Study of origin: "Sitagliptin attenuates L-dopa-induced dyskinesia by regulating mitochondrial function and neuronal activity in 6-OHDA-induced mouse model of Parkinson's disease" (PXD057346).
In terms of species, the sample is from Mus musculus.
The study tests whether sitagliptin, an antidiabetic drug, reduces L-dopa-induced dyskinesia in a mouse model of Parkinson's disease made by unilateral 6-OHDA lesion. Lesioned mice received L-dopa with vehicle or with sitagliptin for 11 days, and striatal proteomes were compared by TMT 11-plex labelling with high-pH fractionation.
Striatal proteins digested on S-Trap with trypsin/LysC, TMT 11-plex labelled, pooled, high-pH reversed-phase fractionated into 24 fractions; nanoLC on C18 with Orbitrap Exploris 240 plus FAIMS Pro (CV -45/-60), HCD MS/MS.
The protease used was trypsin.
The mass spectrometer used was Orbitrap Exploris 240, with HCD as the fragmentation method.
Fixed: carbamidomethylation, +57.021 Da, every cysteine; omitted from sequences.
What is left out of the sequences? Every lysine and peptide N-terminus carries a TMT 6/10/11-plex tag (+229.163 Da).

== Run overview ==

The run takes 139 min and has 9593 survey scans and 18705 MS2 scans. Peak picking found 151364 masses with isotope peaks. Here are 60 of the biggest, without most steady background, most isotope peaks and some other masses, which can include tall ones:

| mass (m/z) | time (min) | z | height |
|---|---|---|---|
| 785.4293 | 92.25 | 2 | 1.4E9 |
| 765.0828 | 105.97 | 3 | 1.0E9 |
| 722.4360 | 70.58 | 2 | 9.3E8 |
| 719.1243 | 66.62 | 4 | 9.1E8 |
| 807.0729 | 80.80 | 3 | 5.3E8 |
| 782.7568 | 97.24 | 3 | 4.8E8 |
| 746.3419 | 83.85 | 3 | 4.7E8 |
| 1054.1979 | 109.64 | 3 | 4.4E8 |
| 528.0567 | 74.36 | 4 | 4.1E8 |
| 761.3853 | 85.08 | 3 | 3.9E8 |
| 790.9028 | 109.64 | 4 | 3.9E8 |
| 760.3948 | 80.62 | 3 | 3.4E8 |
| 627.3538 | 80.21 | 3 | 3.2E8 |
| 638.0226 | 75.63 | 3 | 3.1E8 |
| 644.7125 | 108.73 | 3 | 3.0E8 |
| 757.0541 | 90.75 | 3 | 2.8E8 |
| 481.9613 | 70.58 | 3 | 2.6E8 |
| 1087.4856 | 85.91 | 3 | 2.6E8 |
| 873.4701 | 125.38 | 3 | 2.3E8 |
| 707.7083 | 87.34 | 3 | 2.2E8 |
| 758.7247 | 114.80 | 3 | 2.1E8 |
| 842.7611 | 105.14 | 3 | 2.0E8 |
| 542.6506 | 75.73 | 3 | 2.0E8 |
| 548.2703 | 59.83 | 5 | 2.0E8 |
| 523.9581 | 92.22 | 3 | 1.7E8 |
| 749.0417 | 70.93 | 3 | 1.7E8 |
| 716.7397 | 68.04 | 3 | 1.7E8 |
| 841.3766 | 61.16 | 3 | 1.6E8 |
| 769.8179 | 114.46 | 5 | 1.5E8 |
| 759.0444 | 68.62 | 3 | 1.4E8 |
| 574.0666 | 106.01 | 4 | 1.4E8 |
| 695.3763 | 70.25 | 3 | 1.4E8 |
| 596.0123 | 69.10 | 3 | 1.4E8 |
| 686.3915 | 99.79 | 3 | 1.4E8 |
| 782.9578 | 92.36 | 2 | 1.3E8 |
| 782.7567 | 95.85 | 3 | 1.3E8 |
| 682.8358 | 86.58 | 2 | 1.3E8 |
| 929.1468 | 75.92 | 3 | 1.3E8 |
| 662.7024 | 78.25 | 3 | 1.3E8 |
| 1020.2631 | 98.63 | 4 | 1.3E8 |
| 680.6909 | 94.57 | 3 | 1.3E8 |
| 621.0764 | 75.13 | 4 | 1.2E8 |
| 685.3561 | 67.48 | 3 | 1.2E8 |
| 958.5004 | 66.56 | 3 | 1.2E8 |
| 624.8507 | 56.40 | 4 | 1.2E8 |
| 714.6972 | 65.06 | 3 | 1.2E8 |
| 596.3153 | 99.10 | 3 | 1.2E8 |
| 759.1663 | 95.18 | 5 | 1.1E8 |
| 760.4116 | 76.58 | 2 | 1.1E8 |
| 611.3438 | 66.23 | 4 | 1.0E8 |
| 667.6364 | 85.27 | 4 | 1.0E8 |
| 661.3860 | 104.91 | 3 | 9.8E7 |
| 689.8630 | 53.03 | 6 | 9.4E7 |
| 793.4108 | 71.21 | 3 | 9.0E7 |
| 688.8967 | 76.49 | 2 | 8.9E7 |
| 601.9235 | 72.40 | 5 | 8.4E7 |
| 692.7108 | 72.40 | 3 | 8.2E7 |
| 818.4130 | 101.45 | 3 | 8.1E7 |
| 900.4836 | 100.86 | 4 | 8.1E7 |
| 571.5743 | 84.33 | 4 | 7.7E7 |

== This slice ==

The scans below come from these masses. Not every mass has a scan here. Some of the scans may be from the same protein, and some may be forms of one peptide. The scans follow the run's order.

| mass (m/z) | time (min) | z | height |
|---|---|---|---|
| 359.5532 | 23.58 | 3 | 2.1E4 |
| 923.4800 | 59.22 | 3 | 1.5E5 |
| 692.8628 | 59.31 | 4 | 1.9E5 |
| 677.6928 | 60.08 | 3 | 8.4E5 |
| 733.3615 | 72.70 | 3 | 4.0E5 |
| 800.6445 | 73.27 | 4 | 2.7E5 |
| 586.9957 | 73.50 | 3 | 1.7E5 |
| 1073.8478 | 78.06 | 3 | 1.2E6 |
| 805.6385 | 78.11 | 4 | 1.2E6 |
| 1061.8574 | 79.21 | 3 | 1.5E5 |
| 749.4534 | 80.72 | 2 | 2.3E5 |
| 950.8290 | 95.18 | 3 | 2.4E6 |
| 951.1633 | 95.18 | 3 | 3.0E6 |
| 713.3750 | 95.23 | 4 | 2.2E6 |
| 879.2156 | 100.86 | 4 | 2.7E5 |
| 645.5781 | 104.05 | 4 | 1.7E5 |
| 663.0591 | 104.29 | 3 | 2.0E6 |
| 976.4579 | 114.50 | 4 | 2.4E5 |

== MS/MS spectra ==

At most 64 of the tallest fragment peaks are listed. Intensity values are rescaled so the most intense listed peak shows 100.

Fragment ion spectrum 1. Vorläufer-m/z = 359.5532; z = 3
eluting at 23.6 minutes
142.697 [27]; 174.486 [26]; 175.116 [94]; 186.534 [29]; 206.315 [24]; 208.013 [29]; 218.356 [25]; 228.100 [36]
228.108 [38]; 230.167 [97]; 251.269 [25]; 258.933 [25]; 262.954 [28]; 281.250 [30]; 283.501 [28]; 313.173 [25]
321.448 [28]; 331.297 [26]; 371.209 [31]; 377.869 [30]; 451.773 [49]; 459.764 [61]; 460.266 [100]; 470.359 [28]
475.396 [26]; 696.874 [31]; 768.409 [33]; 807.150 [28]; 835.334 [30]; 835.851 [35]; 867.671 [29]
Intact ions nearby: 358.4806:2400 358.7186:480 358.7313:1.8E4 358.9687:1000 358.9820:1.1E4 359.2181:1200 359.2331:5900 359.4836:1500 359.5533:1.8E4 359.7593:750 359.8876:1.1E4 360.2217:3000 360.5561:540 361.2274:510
Interpretation: unidentified

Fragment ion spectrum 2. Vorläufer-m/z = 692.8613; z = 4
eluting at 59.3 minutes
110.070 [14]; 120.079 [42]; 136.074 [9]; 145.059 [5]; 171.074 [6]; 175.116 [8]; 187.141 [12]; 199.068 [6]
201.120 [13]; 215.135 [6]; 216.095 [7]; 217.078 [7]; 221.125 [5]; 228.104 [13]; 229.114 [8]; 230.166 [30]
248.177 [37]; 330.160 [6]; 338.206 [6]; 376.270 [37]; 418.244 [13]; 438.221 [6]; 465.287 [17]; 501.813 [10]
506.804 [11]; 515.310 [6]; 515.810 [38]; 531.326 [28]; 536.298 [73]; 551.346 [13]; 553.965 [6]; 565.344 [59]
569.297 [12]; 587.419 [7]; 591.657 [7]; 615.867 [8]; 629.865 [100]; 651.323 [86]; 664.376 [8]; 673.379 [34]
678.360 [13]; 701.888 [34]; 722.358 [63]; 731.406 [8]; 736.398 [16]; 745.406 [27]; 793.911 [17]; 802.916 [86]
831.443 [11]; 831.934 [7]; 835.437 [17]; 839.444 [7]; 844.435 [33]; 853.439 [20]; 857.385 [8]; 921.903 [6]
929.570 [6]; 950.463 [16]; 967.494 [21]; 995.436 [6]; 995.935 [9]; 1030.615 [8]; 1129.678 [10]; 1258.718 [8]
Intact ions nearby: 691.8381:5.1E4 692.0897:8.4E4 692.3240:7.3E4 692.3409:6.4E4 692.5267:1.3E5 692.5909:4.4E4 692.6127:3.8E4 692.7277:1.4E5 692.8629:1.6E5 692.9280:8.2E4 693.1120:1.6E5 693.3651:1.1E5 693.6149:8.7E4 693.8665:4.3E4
Interpretation: KVNETVESGSDTLDLADCK
Probability: 0.99
From: Leucine-rich repeat-containing protein 20 (Lrrc20, Q8CI70)
Assignments:
SG internal: 145.059
TL-28 internal: 187.141
ES-18 internal: 199.068
TV internal: 201.120
TL internal: 215.135
ES internal: 217.078
VE internal: 229.114
tag ion: 230.166
ETV internal: 330.160
y1: 376.270
b4(2+): 465.287
b5-18(2+): 506.804
b5(2+): 515.810
y2: 536.298
b6(2+): 565.344
b1: 587.419
b7(2+): 629.865
y3: 651.323
b8-18(2+): 664.376
b8(2+): 673.379
b9(2+): 701.888
y4: 722.358
b10-18(2+): 736.398
b10(2+): 745.406
b11-18(2+): 793.911
b11(2+): 802.916
y5: 835.437
b12-18(2+): 844.435
b12(2+): 853.439
b4: 929.570
y6: 950.463
b14(2+): 967.494
b5: 1030.615
b6: 1129.678
b7: 1258.718

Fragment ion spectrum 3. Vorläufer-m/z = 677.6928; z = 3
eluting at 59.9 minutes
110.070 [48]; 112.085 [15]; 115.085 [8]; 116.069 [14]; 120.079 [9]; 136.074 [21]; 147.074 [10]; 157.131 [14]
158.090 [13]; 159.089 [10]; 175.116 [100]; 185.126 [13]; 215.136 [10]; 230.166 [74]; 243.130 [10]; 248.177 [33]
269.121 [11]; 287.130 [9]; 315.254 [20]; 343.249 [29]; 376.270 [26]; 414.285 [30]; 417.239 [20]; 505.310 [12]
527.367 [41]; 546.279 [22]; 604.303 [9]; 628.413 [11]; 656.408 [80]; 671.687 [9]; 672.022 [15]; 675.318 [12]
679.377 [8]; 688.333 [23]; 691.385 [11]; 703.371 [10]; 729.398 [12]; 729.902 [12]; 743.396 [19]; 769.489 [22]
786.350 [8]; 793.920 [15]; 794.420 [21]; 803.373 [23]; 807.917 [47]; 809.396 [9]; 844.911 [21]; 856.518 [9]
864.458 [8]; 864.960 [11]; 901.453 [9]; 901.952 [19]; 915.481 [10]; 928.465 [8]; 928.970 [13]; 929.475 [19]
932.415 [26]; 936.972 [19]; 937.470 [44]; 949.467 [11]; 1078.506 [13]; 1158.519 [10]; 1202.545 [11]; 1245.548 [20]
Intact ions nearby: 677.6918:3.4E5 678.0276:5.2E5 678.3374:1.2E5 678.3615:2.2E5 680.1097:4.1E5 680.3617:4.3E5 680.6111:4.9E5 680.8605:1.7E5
Interpretation: LALELSSREQEELER
Probability: 0.99
From: Ankyrin repeat domain-containing protein 13D (Ankrd13d, Q6PD24)
Assignments:
Imm-R-17: 112.085
AL-28 internal: 157.131
y1-17: 158.090
y1: 175.116
AL internal: 185.126
LE-28 internal: 215.136
tag ion: 230.166
LE internal: 243.130
y2-17: 287.130
a1: 315.254
b1: 343.249
b2: 414.285
y3: 417.239
b3: 527.367
y4: 546.279
a4: 628.413
b4: 656.408
precursor-18(3+): 671.687
precursor-17(3+): 672.022
y5: 675.318
y11(2+): 688.333
b11(2+): 743.396
b5: 769.489
y6-17: 786.350
y6: 803.373
b12(2+): 807.917
y13(2+): 809.396
y14(2+): 844.911
b6: 856.518
b13(2+): 864.458
b13(2+)+i: 864.960
b14(2+): 928.970
b14(2+)+i: 929.475
y7: 932.415
y9-17: 1158.519
y10-17: 1245.548

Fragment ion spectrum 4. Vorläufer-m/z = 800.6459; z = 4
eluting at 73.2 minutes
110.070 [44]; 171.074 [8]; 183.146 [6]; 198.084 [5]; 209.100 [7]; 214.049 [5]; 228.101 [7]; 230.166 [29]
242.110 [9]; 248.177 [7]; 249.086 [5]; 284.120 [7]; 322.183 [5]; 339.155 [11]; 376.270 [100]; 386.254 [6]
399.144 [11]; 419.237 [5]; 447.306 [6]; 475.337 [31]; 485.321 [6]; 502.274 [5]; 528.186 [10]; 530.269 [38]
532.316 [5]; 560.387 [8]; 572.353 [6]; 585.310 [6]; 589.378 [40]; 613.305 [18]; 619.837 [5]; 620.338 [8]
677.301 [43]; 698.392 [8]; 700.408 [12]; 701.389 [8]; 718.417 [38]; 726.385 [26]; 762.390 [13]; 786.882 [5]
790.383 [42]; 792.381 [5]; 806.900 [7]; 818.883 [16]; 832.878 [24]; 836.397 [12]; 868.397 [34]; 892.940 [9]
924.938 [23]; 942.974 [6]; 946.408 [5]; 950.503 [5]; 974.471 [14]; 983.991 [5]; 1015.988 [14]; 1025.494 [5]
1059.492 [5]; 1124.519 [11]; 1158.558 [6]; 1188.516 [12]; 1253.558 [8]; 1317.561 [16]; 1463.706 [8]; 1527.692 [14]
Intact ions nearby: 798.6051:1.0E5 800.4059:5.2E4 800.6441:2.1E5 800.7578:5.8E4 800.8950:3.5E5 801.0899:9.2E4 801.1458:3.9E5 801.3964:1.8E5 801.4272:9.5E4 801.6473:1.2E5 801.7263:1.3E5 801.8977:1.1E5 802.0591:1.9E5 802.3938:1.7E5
Interpretation: DGQM[+15.9949]LPGEDEPLHALVTANTM[+15.9949]ENVK
Probability: 0.99
From: Splicing factor 1 (Sf1, Q64213)
Assignments:
Imm-H: 110.070
HA internal: 209.100
tag ion: 230.166
TM[+15.9949] internal: 249.086
PGE internal: 284.120
LHA internal: 322.183
y1: 376.270
PGED internal: 399.144
y2: 475.337
a3: 502.274
PGEDE internal: 528.186
b3: 530.269
PLHAL internal: 532.316
y3-17: 572.353
y3: 589.378
b4-64: 613.305
b4: 677.301
y4-18: 700.408
y4-17: 701.389
y4: 718.417
b5-64: 726.385
a5: 762.390
b5: 790.383
b13(2+): 832.878
b14(2+): 868.397
b15(2+): 924.938
b16(2+): 974.471
b17-18(2+): 1015.988
b9-64: 1124.519
b9: 1188.516
b10-64: 1253.558
b10: 1317.561
b12-64: 1463.706
b12: 1527.692

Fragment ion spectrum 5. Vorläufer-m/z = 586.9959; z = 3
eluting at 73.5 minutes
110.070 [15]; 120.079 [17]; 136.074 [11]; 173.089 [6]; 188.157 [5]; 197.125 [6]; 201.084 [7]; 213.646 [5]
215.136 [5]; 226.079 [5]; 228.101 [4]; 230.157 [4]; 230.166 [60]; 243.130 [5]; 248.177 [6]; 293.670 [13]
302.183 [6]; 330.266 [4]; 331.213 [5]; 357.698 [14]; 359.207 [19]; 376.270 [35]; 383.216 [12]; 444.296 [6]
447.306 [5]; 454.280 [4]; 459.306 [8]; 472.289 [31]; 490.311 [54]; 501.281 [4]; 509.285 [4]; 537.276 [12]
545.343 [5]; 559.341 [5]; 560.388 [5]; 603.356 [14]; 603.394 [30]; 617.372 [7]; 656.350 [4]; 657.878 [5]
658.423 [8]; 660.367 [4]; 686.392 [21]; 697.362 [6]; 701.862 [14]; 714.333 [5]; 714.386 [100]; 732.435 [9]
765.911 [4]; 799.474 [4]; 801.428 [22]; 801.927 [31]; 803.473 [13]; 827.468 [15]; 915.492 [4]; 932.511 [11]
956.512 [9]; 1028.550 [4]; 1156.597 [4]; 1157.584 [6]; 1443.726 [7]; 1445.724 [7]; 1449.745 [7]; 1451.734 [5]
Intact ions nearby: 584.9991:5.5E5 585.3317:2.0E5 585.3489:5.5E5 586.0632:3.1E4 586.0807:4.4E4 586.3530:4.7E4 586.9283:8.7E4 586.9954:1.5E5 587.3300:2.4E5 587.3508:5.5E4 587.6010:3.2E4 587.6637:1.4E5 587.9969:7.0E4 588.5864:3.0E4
Interpretation: ELNQIEAELNK
Probability: 0.99
From: Nucleoporin NUP188 (Nup188, Q6ZQH8)
Assignments:
EA-28 internal: 173.089
EA internal: 201.084
IE-28 internal: 215.136
tag ion: 230.166
IE internal: 243.130
a1: 331.213
b1: 359.207
y1: 376.270
a2: 444.296
b2-18: 454.280
b2: 472.289
y2: 490.311
y3: 603.394
a4: 686.392
b4-17: 697.362
b4: 714.386
y4: 732.435
a5: 799.474
y5: 803.473
b5: 827.468
y6-17: 915.492
y6: 932.511
b6: 956.512
b8: 1156.597

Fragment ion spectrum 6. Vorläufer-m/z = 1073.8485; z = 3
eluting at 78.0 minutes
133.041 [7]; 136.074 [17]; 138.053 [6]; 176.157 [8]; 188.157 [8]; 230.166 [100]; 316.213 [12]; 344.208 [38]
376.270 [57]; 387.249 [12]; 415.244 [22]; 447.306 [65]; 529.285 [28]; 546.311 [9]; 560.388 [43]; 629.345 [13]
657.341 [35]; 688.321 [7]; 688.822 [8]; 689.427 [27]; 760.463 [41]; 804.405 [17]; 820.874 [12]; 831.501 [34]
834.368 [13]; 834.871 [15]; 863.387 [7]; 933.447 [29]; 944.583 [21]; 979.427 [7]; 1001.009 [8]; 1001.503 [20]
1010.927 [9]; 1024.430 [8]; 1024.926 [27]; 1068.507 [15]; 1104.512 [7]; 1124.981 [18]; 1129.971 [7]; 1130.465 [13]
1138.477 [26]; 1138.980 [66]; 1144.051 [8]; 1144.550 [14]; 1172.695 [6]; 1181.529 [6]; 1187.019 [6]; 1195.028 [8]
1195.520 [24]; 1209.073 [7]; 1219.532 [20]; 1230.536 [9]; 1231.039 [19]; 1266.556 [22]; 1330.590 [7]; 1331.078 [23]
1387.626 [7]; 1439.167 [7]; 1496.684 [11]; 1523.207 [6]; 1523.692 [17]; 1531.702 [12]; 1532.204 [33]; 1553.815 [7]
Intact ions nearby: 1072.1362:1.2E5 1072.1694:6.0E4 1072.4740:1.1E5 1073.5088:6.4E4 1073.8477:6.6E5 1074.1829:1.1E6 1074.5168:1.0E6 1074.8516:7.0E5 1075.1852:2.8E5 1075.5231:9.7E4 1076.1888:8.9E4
Interpretation: NANQFEGNDRYEGYCVELAAEIAK
Probability: 0.99
From: Glutamate receptor 1 (Gria1, P23818)
Assignments:
Imm-C(cam): 133.041
Imm-Y: 136.074
tag ion: 230.166
a1: 316.213
b1: 344.208
y1: 376.270
a2: 387.249
b2: 415.244
y2: 447.306
b3: 529.285
y3: 560.388
a4: 629.345
b4: 657.341
b10(2+): 688.321
b10(2+)+i: 688.822
y4: 689.427
y5: 760.463
b5: 804.405
y6: 831.501
b12(2+): 834.368
b12(2+)+i: 834.871
b6: 933.447
y7: 944.583
y15(2+): 1001.009
b15(2+): 1024.430
b8: 1104.512
b17-17(2+): 1129.971
b17-17(2+)+i: 1130.465
b17(2+): 1138.477
b17(2+)+i: 1138.980
y18(2+): 1144.051
y18(2+)+i: 1144.550
y9: 1172.695
b18(2+): 1195.028
b9: 1219.532
b19(2+): 1230.536
b19(2+)+i: 1231.039
b21(2+): 1330.590

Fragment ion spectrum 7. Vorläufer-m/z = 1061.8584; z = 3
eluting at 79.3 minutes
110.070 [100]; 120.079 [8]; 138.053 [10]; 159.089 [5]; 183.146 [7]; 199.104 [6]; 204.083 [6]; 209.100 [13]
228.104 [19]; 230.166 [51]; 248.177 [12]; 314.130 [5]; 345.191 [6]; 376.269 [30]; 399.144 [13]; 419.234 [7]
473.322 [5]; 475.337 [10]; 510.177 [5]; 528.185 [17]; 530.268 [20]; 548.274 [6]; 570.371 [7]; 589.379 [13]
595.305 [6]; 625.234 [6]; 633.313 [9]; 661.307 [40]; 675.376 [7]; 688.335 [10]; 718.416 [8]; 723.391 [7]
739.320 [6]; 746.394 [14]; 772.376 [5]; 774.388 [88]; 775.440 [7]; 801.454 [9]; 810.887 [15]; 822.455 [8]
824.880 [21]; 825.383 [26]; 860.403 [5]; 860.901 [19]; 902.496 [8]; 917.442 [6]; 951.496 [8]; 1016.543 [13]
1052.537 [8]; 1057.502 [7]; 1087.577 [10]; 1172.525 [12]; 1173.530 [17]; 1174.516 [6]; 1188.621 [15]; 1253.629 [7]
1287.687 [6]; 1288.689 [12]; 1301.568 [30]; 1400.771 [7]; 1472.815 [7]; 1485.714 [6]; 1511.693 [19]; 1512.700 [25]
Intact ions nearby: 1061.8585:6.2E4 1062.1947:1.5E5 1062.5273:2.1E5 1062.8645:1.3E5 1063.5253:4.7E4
Compared with scan 4, this peptide measures about 16.00 Da lighter. Shared peaks include that scan's b3, y1, y2, y3 and y4. Moved by the same mass: that scan's b4 to 661.307, b5 to 774.388, b9 to 1172.525, b10 to 1301.568, b12 to 1511.693.
Interpretation: DGQMLPGEDEPLHALVTANTM[+15.9949]ENVK
Probability: 0.99
From: Splicing factor 1 (Sf1, Q64213)
Assignments:
Imm-H: 110.070
HA internal: 209.100
tag ion: 230.166
b1: 345.191
y1: 376.269
PGED internal: 399.144
PLHA internal: 419.234
y2: 475.337
PGEDE internal: 528.185
b3: 530.268
y3: 589.379
PGEDEP internal: 625.234
a4: 633.313
b4: 661.307
y4: 718.416
a5: 746.394
b5: 774.388
y5-64: 801.454
b13(2+): 824.880
b13(2+)+i: 825.383
b14(2+): 860.403
y6-64: 902.496
y7-64: 1016.543
b8: 1057.502
y8-64: 1087.577
b9: 1172.525
b9+i: 1173.530
y9-64: 1188.621
y21-17(2+): 1253.629
y10-64: 1287.687
b10: 1301.568
y11-64: 1400.771
b12: 1511.693
b12+i: 1512.700

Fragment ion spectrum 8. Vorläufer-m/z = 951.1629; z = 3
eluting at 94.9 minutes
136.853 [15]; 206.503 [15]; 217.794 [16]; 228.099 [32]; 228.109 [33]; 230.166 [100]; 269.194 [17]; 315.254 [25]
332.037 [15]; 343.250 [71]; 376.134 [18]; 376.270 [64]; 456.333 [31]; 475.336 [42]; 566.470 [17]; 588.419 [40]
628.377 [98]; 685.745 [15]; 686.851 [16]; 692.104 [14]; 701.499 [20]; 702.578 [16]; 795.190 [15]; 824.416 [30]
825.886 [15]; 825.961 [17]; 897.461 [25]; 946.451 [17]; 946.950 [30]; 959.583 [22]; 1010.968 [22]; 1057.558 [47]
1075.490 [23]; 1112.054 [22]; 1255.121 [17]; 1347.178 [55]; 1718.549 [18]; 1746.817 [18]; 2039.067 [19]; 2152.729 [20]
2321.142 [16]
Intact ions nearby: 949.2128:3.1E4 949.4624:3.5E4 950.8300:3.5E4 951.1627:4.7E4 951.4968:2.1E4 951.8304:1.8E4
Interpretation: ILGDINSDFTRADEDEEIIVK selected as M+1
Probability: 0.99
From: Vacuolar fusion protein CCZ1 homolog (Ccz1, Q8C1Y8)
Assignments:
tag ion: 230.166
a1: 315.254
b1: 343.250
y1: 376.270
b2: 456.333
y2: 475.336
y3: 588.419
b4: 628.377
y10-17(2+): 686.851
y4: 701.499
b13(2+): 824.416
y13(2+): 897.461
b15(2+): 946.451
b15(2+)+i: 946.950
y6: 959.583
b16(2+): 1010.968
b8: 1057.558
b17(2+): 1075.490
y17(2+): 1112.054

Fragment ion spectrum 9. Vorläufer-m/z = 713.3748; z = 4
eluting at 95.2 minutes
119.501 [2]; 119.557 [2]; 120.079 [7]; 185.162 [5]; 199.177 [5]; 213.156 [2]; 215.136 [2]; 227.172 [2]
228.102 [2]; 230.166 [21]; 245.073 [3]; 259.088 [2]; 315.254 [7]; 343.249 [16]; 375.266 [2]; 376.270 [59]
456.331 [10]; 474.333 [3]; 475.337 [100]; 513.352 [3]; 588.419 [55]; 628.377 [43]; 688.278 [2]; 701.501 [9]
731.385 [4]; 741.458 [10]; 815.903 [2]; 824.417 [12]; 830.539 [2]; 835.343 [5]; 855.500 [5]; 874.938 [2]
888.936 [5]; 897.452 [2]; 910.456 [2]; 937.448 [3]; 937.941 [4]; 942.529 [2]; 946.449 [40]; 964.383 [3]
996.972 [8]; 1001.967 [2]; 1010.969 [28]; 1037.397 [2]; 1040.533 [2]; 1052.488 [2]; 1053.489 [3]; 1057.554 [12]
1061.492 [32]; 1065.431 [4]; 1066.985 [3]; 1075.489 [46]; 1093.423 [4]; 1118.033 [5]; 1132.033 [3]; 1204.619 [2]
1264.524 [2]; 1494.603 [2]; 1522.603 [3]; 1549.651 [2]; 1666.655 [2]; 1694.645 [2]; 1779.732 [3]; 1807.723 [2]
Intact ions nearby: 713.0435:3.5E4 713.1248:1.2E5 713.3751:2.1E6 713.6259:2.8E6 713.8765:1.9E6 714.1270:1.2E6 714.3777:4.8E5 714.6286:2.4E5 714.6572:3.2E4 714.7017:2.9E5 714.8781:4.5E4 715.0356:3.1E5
Interpretation: ILGDINSDFTRADEDEEIIVK
Probability: 0.99
From: Vacuolar fusion protein CCZ1 homolog (Ccz1, Q8C1Y8)
Assignments:
Imm-F: 120.079
IV-28 internal: 185.162
II-28 internal: 199.177
IV internal: 213.156
II internal: 227.172
tag ion: 230.166
DE internal: 245.073
EE internal: 259.088
a1: 315.254
b1: 343.249
y1: 376.270
b2: 456.331
y2: 475.337
b3: 513.352
y3: 588.419
b4: 628.377
y4: 701.501
b11(2+): 731.385
b5: 741.458
b13-17(2+): 815.903
b13(2+): 824.417
y5: 830.539
b6: 855.500
b14(2+): 888.936
b15-18(2+): 937.448
b15-17(2+): 937.941
b7: 942.529
b15(2+): 946.449
b16-18(2+): 1001.967
b16(2+): 1010.969
b8-17: 1040.533
b8: 1057.554
b17-17(2+): 1066.985
b17(2+): 1075.489
b18(2+): 1132.033
b9: 1204.619

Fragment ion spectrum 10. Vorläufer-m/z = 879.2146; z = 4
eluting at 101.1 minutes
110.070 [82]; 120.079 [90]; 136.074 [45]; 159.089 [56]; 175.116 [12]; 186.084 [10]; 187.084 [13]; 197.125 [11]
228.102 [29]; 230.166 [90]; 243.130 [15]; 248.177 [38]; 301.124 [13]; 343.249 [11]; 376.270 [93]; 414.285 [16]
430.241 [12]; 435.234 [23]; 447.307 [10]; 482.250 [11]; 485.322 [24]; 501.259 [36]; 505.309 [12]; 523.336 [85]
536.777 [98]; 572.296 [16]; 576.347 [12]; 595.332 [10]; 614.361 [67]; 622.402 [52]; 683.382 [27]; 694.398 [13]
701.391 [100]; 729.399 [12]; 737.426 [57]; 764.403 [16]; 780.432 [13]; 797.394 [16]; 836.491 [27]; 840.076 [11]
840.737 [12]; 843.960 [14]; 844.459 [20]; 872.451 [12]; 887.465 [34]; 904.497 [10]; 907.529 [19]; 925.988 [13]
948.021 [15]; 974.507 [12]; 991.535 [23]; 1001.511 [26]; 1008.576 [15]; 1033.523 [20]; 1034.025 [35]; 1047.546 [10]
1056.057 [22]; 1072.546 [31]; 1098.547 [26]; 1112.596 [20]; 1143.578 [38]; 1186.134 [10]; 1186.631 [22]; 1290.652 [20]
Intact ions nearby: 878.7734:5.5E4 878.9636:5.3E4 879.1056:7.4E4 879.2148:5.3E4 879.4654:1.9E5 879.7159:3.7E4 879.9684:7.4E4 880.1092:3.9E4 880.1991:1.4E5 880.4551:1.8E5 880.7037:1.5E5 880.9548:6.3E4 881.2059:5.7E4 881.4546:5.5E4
Interpretation: ALAESWNAAFLESSAKENQTAVDVFK
Probability: 0.99
From: GTP-binding protein Rheb (Rheb, Q921J2)
Assignments:
Imm-F: 120.079
Imm-W: 159.089
NA internal: 186.084
tag ion: 230.166
LE internal: 243.130
WN internal: 301.124
y1: 376.270
b2: 414.285
b3: 485.322
y2: 523.336
b4: 614.361
y3: 622.402
b5-18: 683.382
b5: 701.391
KENQ internal: 729.399
y4: 737.426
y5: 836.491
b6: 887.465
y12(2+): 904.497
y6: 907.529
y13(2+): 948.021
y14(2+): 991.535
b7: 1001.511
y7: 1008.576
y15-17(2+): 1047.546
y15(2+): 1056.057
b8: 1072.546
y16(2+): 1112.596
b9: 1143.578
y17(2+): 1186.134
y17(2+)+i: 1186.631
b10: 1290.652

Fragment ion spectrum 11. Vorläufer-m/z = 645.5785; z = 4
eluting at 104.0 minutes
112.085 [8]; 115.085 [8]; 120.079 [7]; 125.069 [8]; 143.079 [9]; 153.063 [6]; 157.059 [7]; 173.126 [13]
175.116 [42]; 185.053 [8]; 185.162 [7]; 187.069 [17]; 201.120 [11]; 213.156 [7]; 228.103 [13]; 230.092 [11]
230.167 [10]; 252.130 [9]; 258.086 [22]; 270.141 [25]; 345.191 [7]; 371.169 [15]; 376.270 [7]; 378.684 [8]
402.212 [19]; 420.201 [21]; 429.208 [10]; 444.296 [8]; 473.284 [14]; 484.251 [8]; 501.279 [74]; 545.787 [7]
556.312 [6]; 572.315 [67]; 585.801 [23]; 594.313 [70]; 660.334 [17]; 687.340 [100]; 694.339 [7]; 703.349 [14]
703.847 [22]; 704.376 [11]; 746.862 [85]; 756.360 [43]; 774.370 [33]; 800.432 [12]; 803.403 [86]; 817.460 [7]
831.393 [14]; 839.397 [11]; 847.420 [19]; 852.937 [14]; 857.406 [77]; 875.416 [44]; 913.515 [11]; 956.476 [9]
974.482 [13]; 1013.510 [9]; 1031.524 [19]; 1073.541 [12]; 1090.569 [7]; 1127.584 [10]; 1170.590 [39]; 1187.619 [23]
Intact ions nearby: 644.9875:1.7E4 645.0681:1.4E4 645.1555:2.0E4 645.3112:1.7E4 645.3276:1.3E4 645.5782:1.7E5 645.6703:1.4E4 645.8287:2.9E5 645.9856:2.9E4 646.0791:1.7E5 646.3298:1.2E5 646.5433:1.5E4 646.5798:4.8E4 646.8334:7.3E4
Interpretation: DGVADSTVLSSMPCLLMELRR
Probability: 0.99
From: Protein ARK2N (Ark2n, Q8BH50)
Assignments:
Imm-R-17: 112.085
TV-28 internal: 173.126
y1: 175.116
VL-28 internal: 185.162
AD internal: 187.069
TV internal: 201.120
VL internal: 213.156
PC-28 internal: 230.092
tag ion: 230.167
PC internal: 258.086
b1: 345.191
PCL internal: 371.169
b2: 402.212
y3: 444.296
a3: 473.284
PCLL internal: 484.251
b3: 501.279
y8(2+): 545.787
y4-17: 556.312
b4: 572.315
y9-17(2+): 585.801
y9(2+): 594.313
b5: 687.340
y11-18(2+): 694.339
y11(2+): 703.349
y11(2+)+i: 703.847
y5: 704.376
y12(2+): 746.862
b6-18: 756.360
b6: 774.370
y6-17: 800.432
y13(2+): 803.403
y6: 817.460
a7: 847.420
y14(2+): 852.937
b7-18: 857.406
b7: 875.416
y7-17: 913.515
b8-18: 956.476
b8: 974.482
y8-17: 1073.541
y8: 1090.569
y9-17: 1170.590
y9: 1187.619

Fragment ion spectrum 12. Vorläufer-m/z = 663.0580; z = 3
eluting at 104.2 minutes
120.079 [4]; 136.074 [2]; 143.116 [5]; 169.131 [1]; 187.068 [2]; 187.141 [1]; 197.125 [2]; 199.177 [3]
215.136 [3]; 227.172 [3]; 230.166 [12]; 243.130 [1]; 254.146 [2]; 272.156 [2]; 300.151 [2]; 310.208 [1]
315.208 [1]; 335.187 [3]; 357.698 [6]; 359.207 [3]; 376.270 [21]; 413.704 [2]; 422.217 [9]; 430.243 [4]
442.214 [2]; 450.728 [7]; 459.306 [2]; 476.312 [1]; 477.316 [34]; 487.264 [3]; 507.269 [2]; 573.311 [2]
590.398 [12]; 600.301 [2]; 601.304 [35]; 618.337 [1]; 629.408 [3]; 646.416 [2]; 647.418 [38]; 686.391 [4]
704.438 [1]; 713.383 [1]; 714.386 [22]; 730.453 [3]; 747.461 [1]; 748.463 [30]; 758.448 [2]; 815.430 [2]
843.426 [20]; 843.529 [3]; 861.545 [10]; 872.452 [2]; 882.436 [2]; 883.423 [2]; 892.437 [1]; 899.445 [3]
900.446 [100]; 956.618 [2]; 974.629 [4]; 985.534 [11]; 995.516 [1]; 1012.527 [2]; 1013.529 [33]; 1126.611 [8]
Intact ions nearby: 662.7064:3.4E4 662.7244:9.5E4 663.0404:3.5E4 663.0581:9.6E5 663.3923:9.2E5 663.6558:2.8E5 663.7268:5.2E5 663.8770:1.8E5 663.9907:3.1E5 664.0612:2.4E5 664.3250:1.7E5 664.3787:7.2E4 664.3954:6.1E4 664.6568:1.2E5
Interpretation: EAGNLEGILLTGLTK
Probability: 0.99
From: GATOR2 complex protein MIOS (Mios, Q8VE19)
Assignments:
EG internal: 187.068
LT-28 internal: 187.141
LT-18 internal: 197.125
IL-28 internal: 199.177
LT internal: 215.136
IL internal: 227.172
tag ion: 230.166
LE internal: 243.130
LTG-18 internal: 254.146
LTG internal: 272.156
LEG internal: 300.151
y4-18(2+): 315.208
b1: 359.207
y1: 376.270
b2: 430.243
y2-18: 459.306
y2: 477.316
b3: 487.264
a4: 573.311
y3: 590.398
b4: 601.304
y4-18: 629.408
y4: 647.418
a5: 686.391
b5: 714.386
y5-18: 730.453
y5: 748.463
a6: 815.430
b6: 843.426
y6-18: 843.529
y6: 861.545
a7: 872.452
b7-18: 882.436
b7-17: 883.423
b7: 900.446
y7-18: 956.618
y7: 974.629
a8: 985.534
b8-18: 995.516
b8: 1013.529
b9: 1126.611

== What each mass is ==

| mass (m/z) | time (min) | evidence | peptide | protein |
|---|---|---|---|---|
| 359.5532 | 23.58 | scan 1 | unknown | - |
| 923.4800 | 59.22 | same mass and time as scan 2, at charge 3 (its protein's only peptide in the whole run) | KVNETVESGSDTLDLADCK | Lrrc20 (rests on one peptide) |
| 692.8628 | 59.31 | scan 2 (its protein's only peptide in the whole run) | KVNETVESGSDTLDLADCK | Lrrc20 (rests on one peptide) |
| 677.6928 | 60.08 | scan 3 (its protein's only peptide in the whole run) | LALELSSREQEELER | Ankrd13d (rests on one peptide) |
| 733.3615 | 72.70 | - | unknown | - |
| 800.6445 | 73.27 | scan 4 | DGQM[+15.9949]LPGEDEPLHALVTANTM[+15.9949]ENVK | Sf1 |
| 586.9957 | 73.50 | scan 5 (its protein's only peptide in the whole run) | ELNQIEAELNK | Nup188 (rests on one peptide) |
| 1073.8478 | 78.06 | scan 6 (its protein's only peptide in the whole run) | NANQFEGNDRYEGYCVELAAEIAK | Gria1 (rests on one peptide) |
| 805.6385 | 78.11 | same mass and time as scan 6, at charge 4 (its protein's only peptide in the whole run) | NANQFEGNDRYEGYCVELAAEIAK | Gria1 (rests on one peptide) |
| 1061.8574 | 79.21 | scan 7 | DGQMLPGEDEPLHALVTANTM[+15.9949]ENVK | Sf1 |
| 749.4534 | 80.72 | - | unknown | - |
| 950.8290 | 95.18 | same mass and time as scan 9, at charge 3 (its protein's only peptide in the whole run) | ILGDINSDFTRADEDEEIIVK | Ccz1 (rests on one peptide) |
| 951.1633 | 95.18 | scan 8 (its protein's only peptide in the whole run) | ILGDINSDFTRADEDEEIIVK selected as M+1 | Ccz1 (rests on one peptide) |
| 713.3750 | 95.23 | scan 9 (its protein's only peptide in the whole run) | ILGDINSDFTRADEDEEIIVK | Ccz1 (rests on one peptide) |
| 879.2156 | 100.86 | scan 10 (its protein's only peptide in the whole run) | ALAESWNAAFLESSAKENQTAVDVFK | Rheb (rests on one peptide) |
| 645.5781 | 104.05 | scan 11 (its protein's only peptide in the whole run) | DGVADSTVLSSMPCLLMELRR | Ark2n (rests on one peptide) |
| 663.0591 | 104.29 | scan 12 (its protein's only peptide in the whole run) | EAGNLEGILLTGLTK | Mios (rests on one peptide) |
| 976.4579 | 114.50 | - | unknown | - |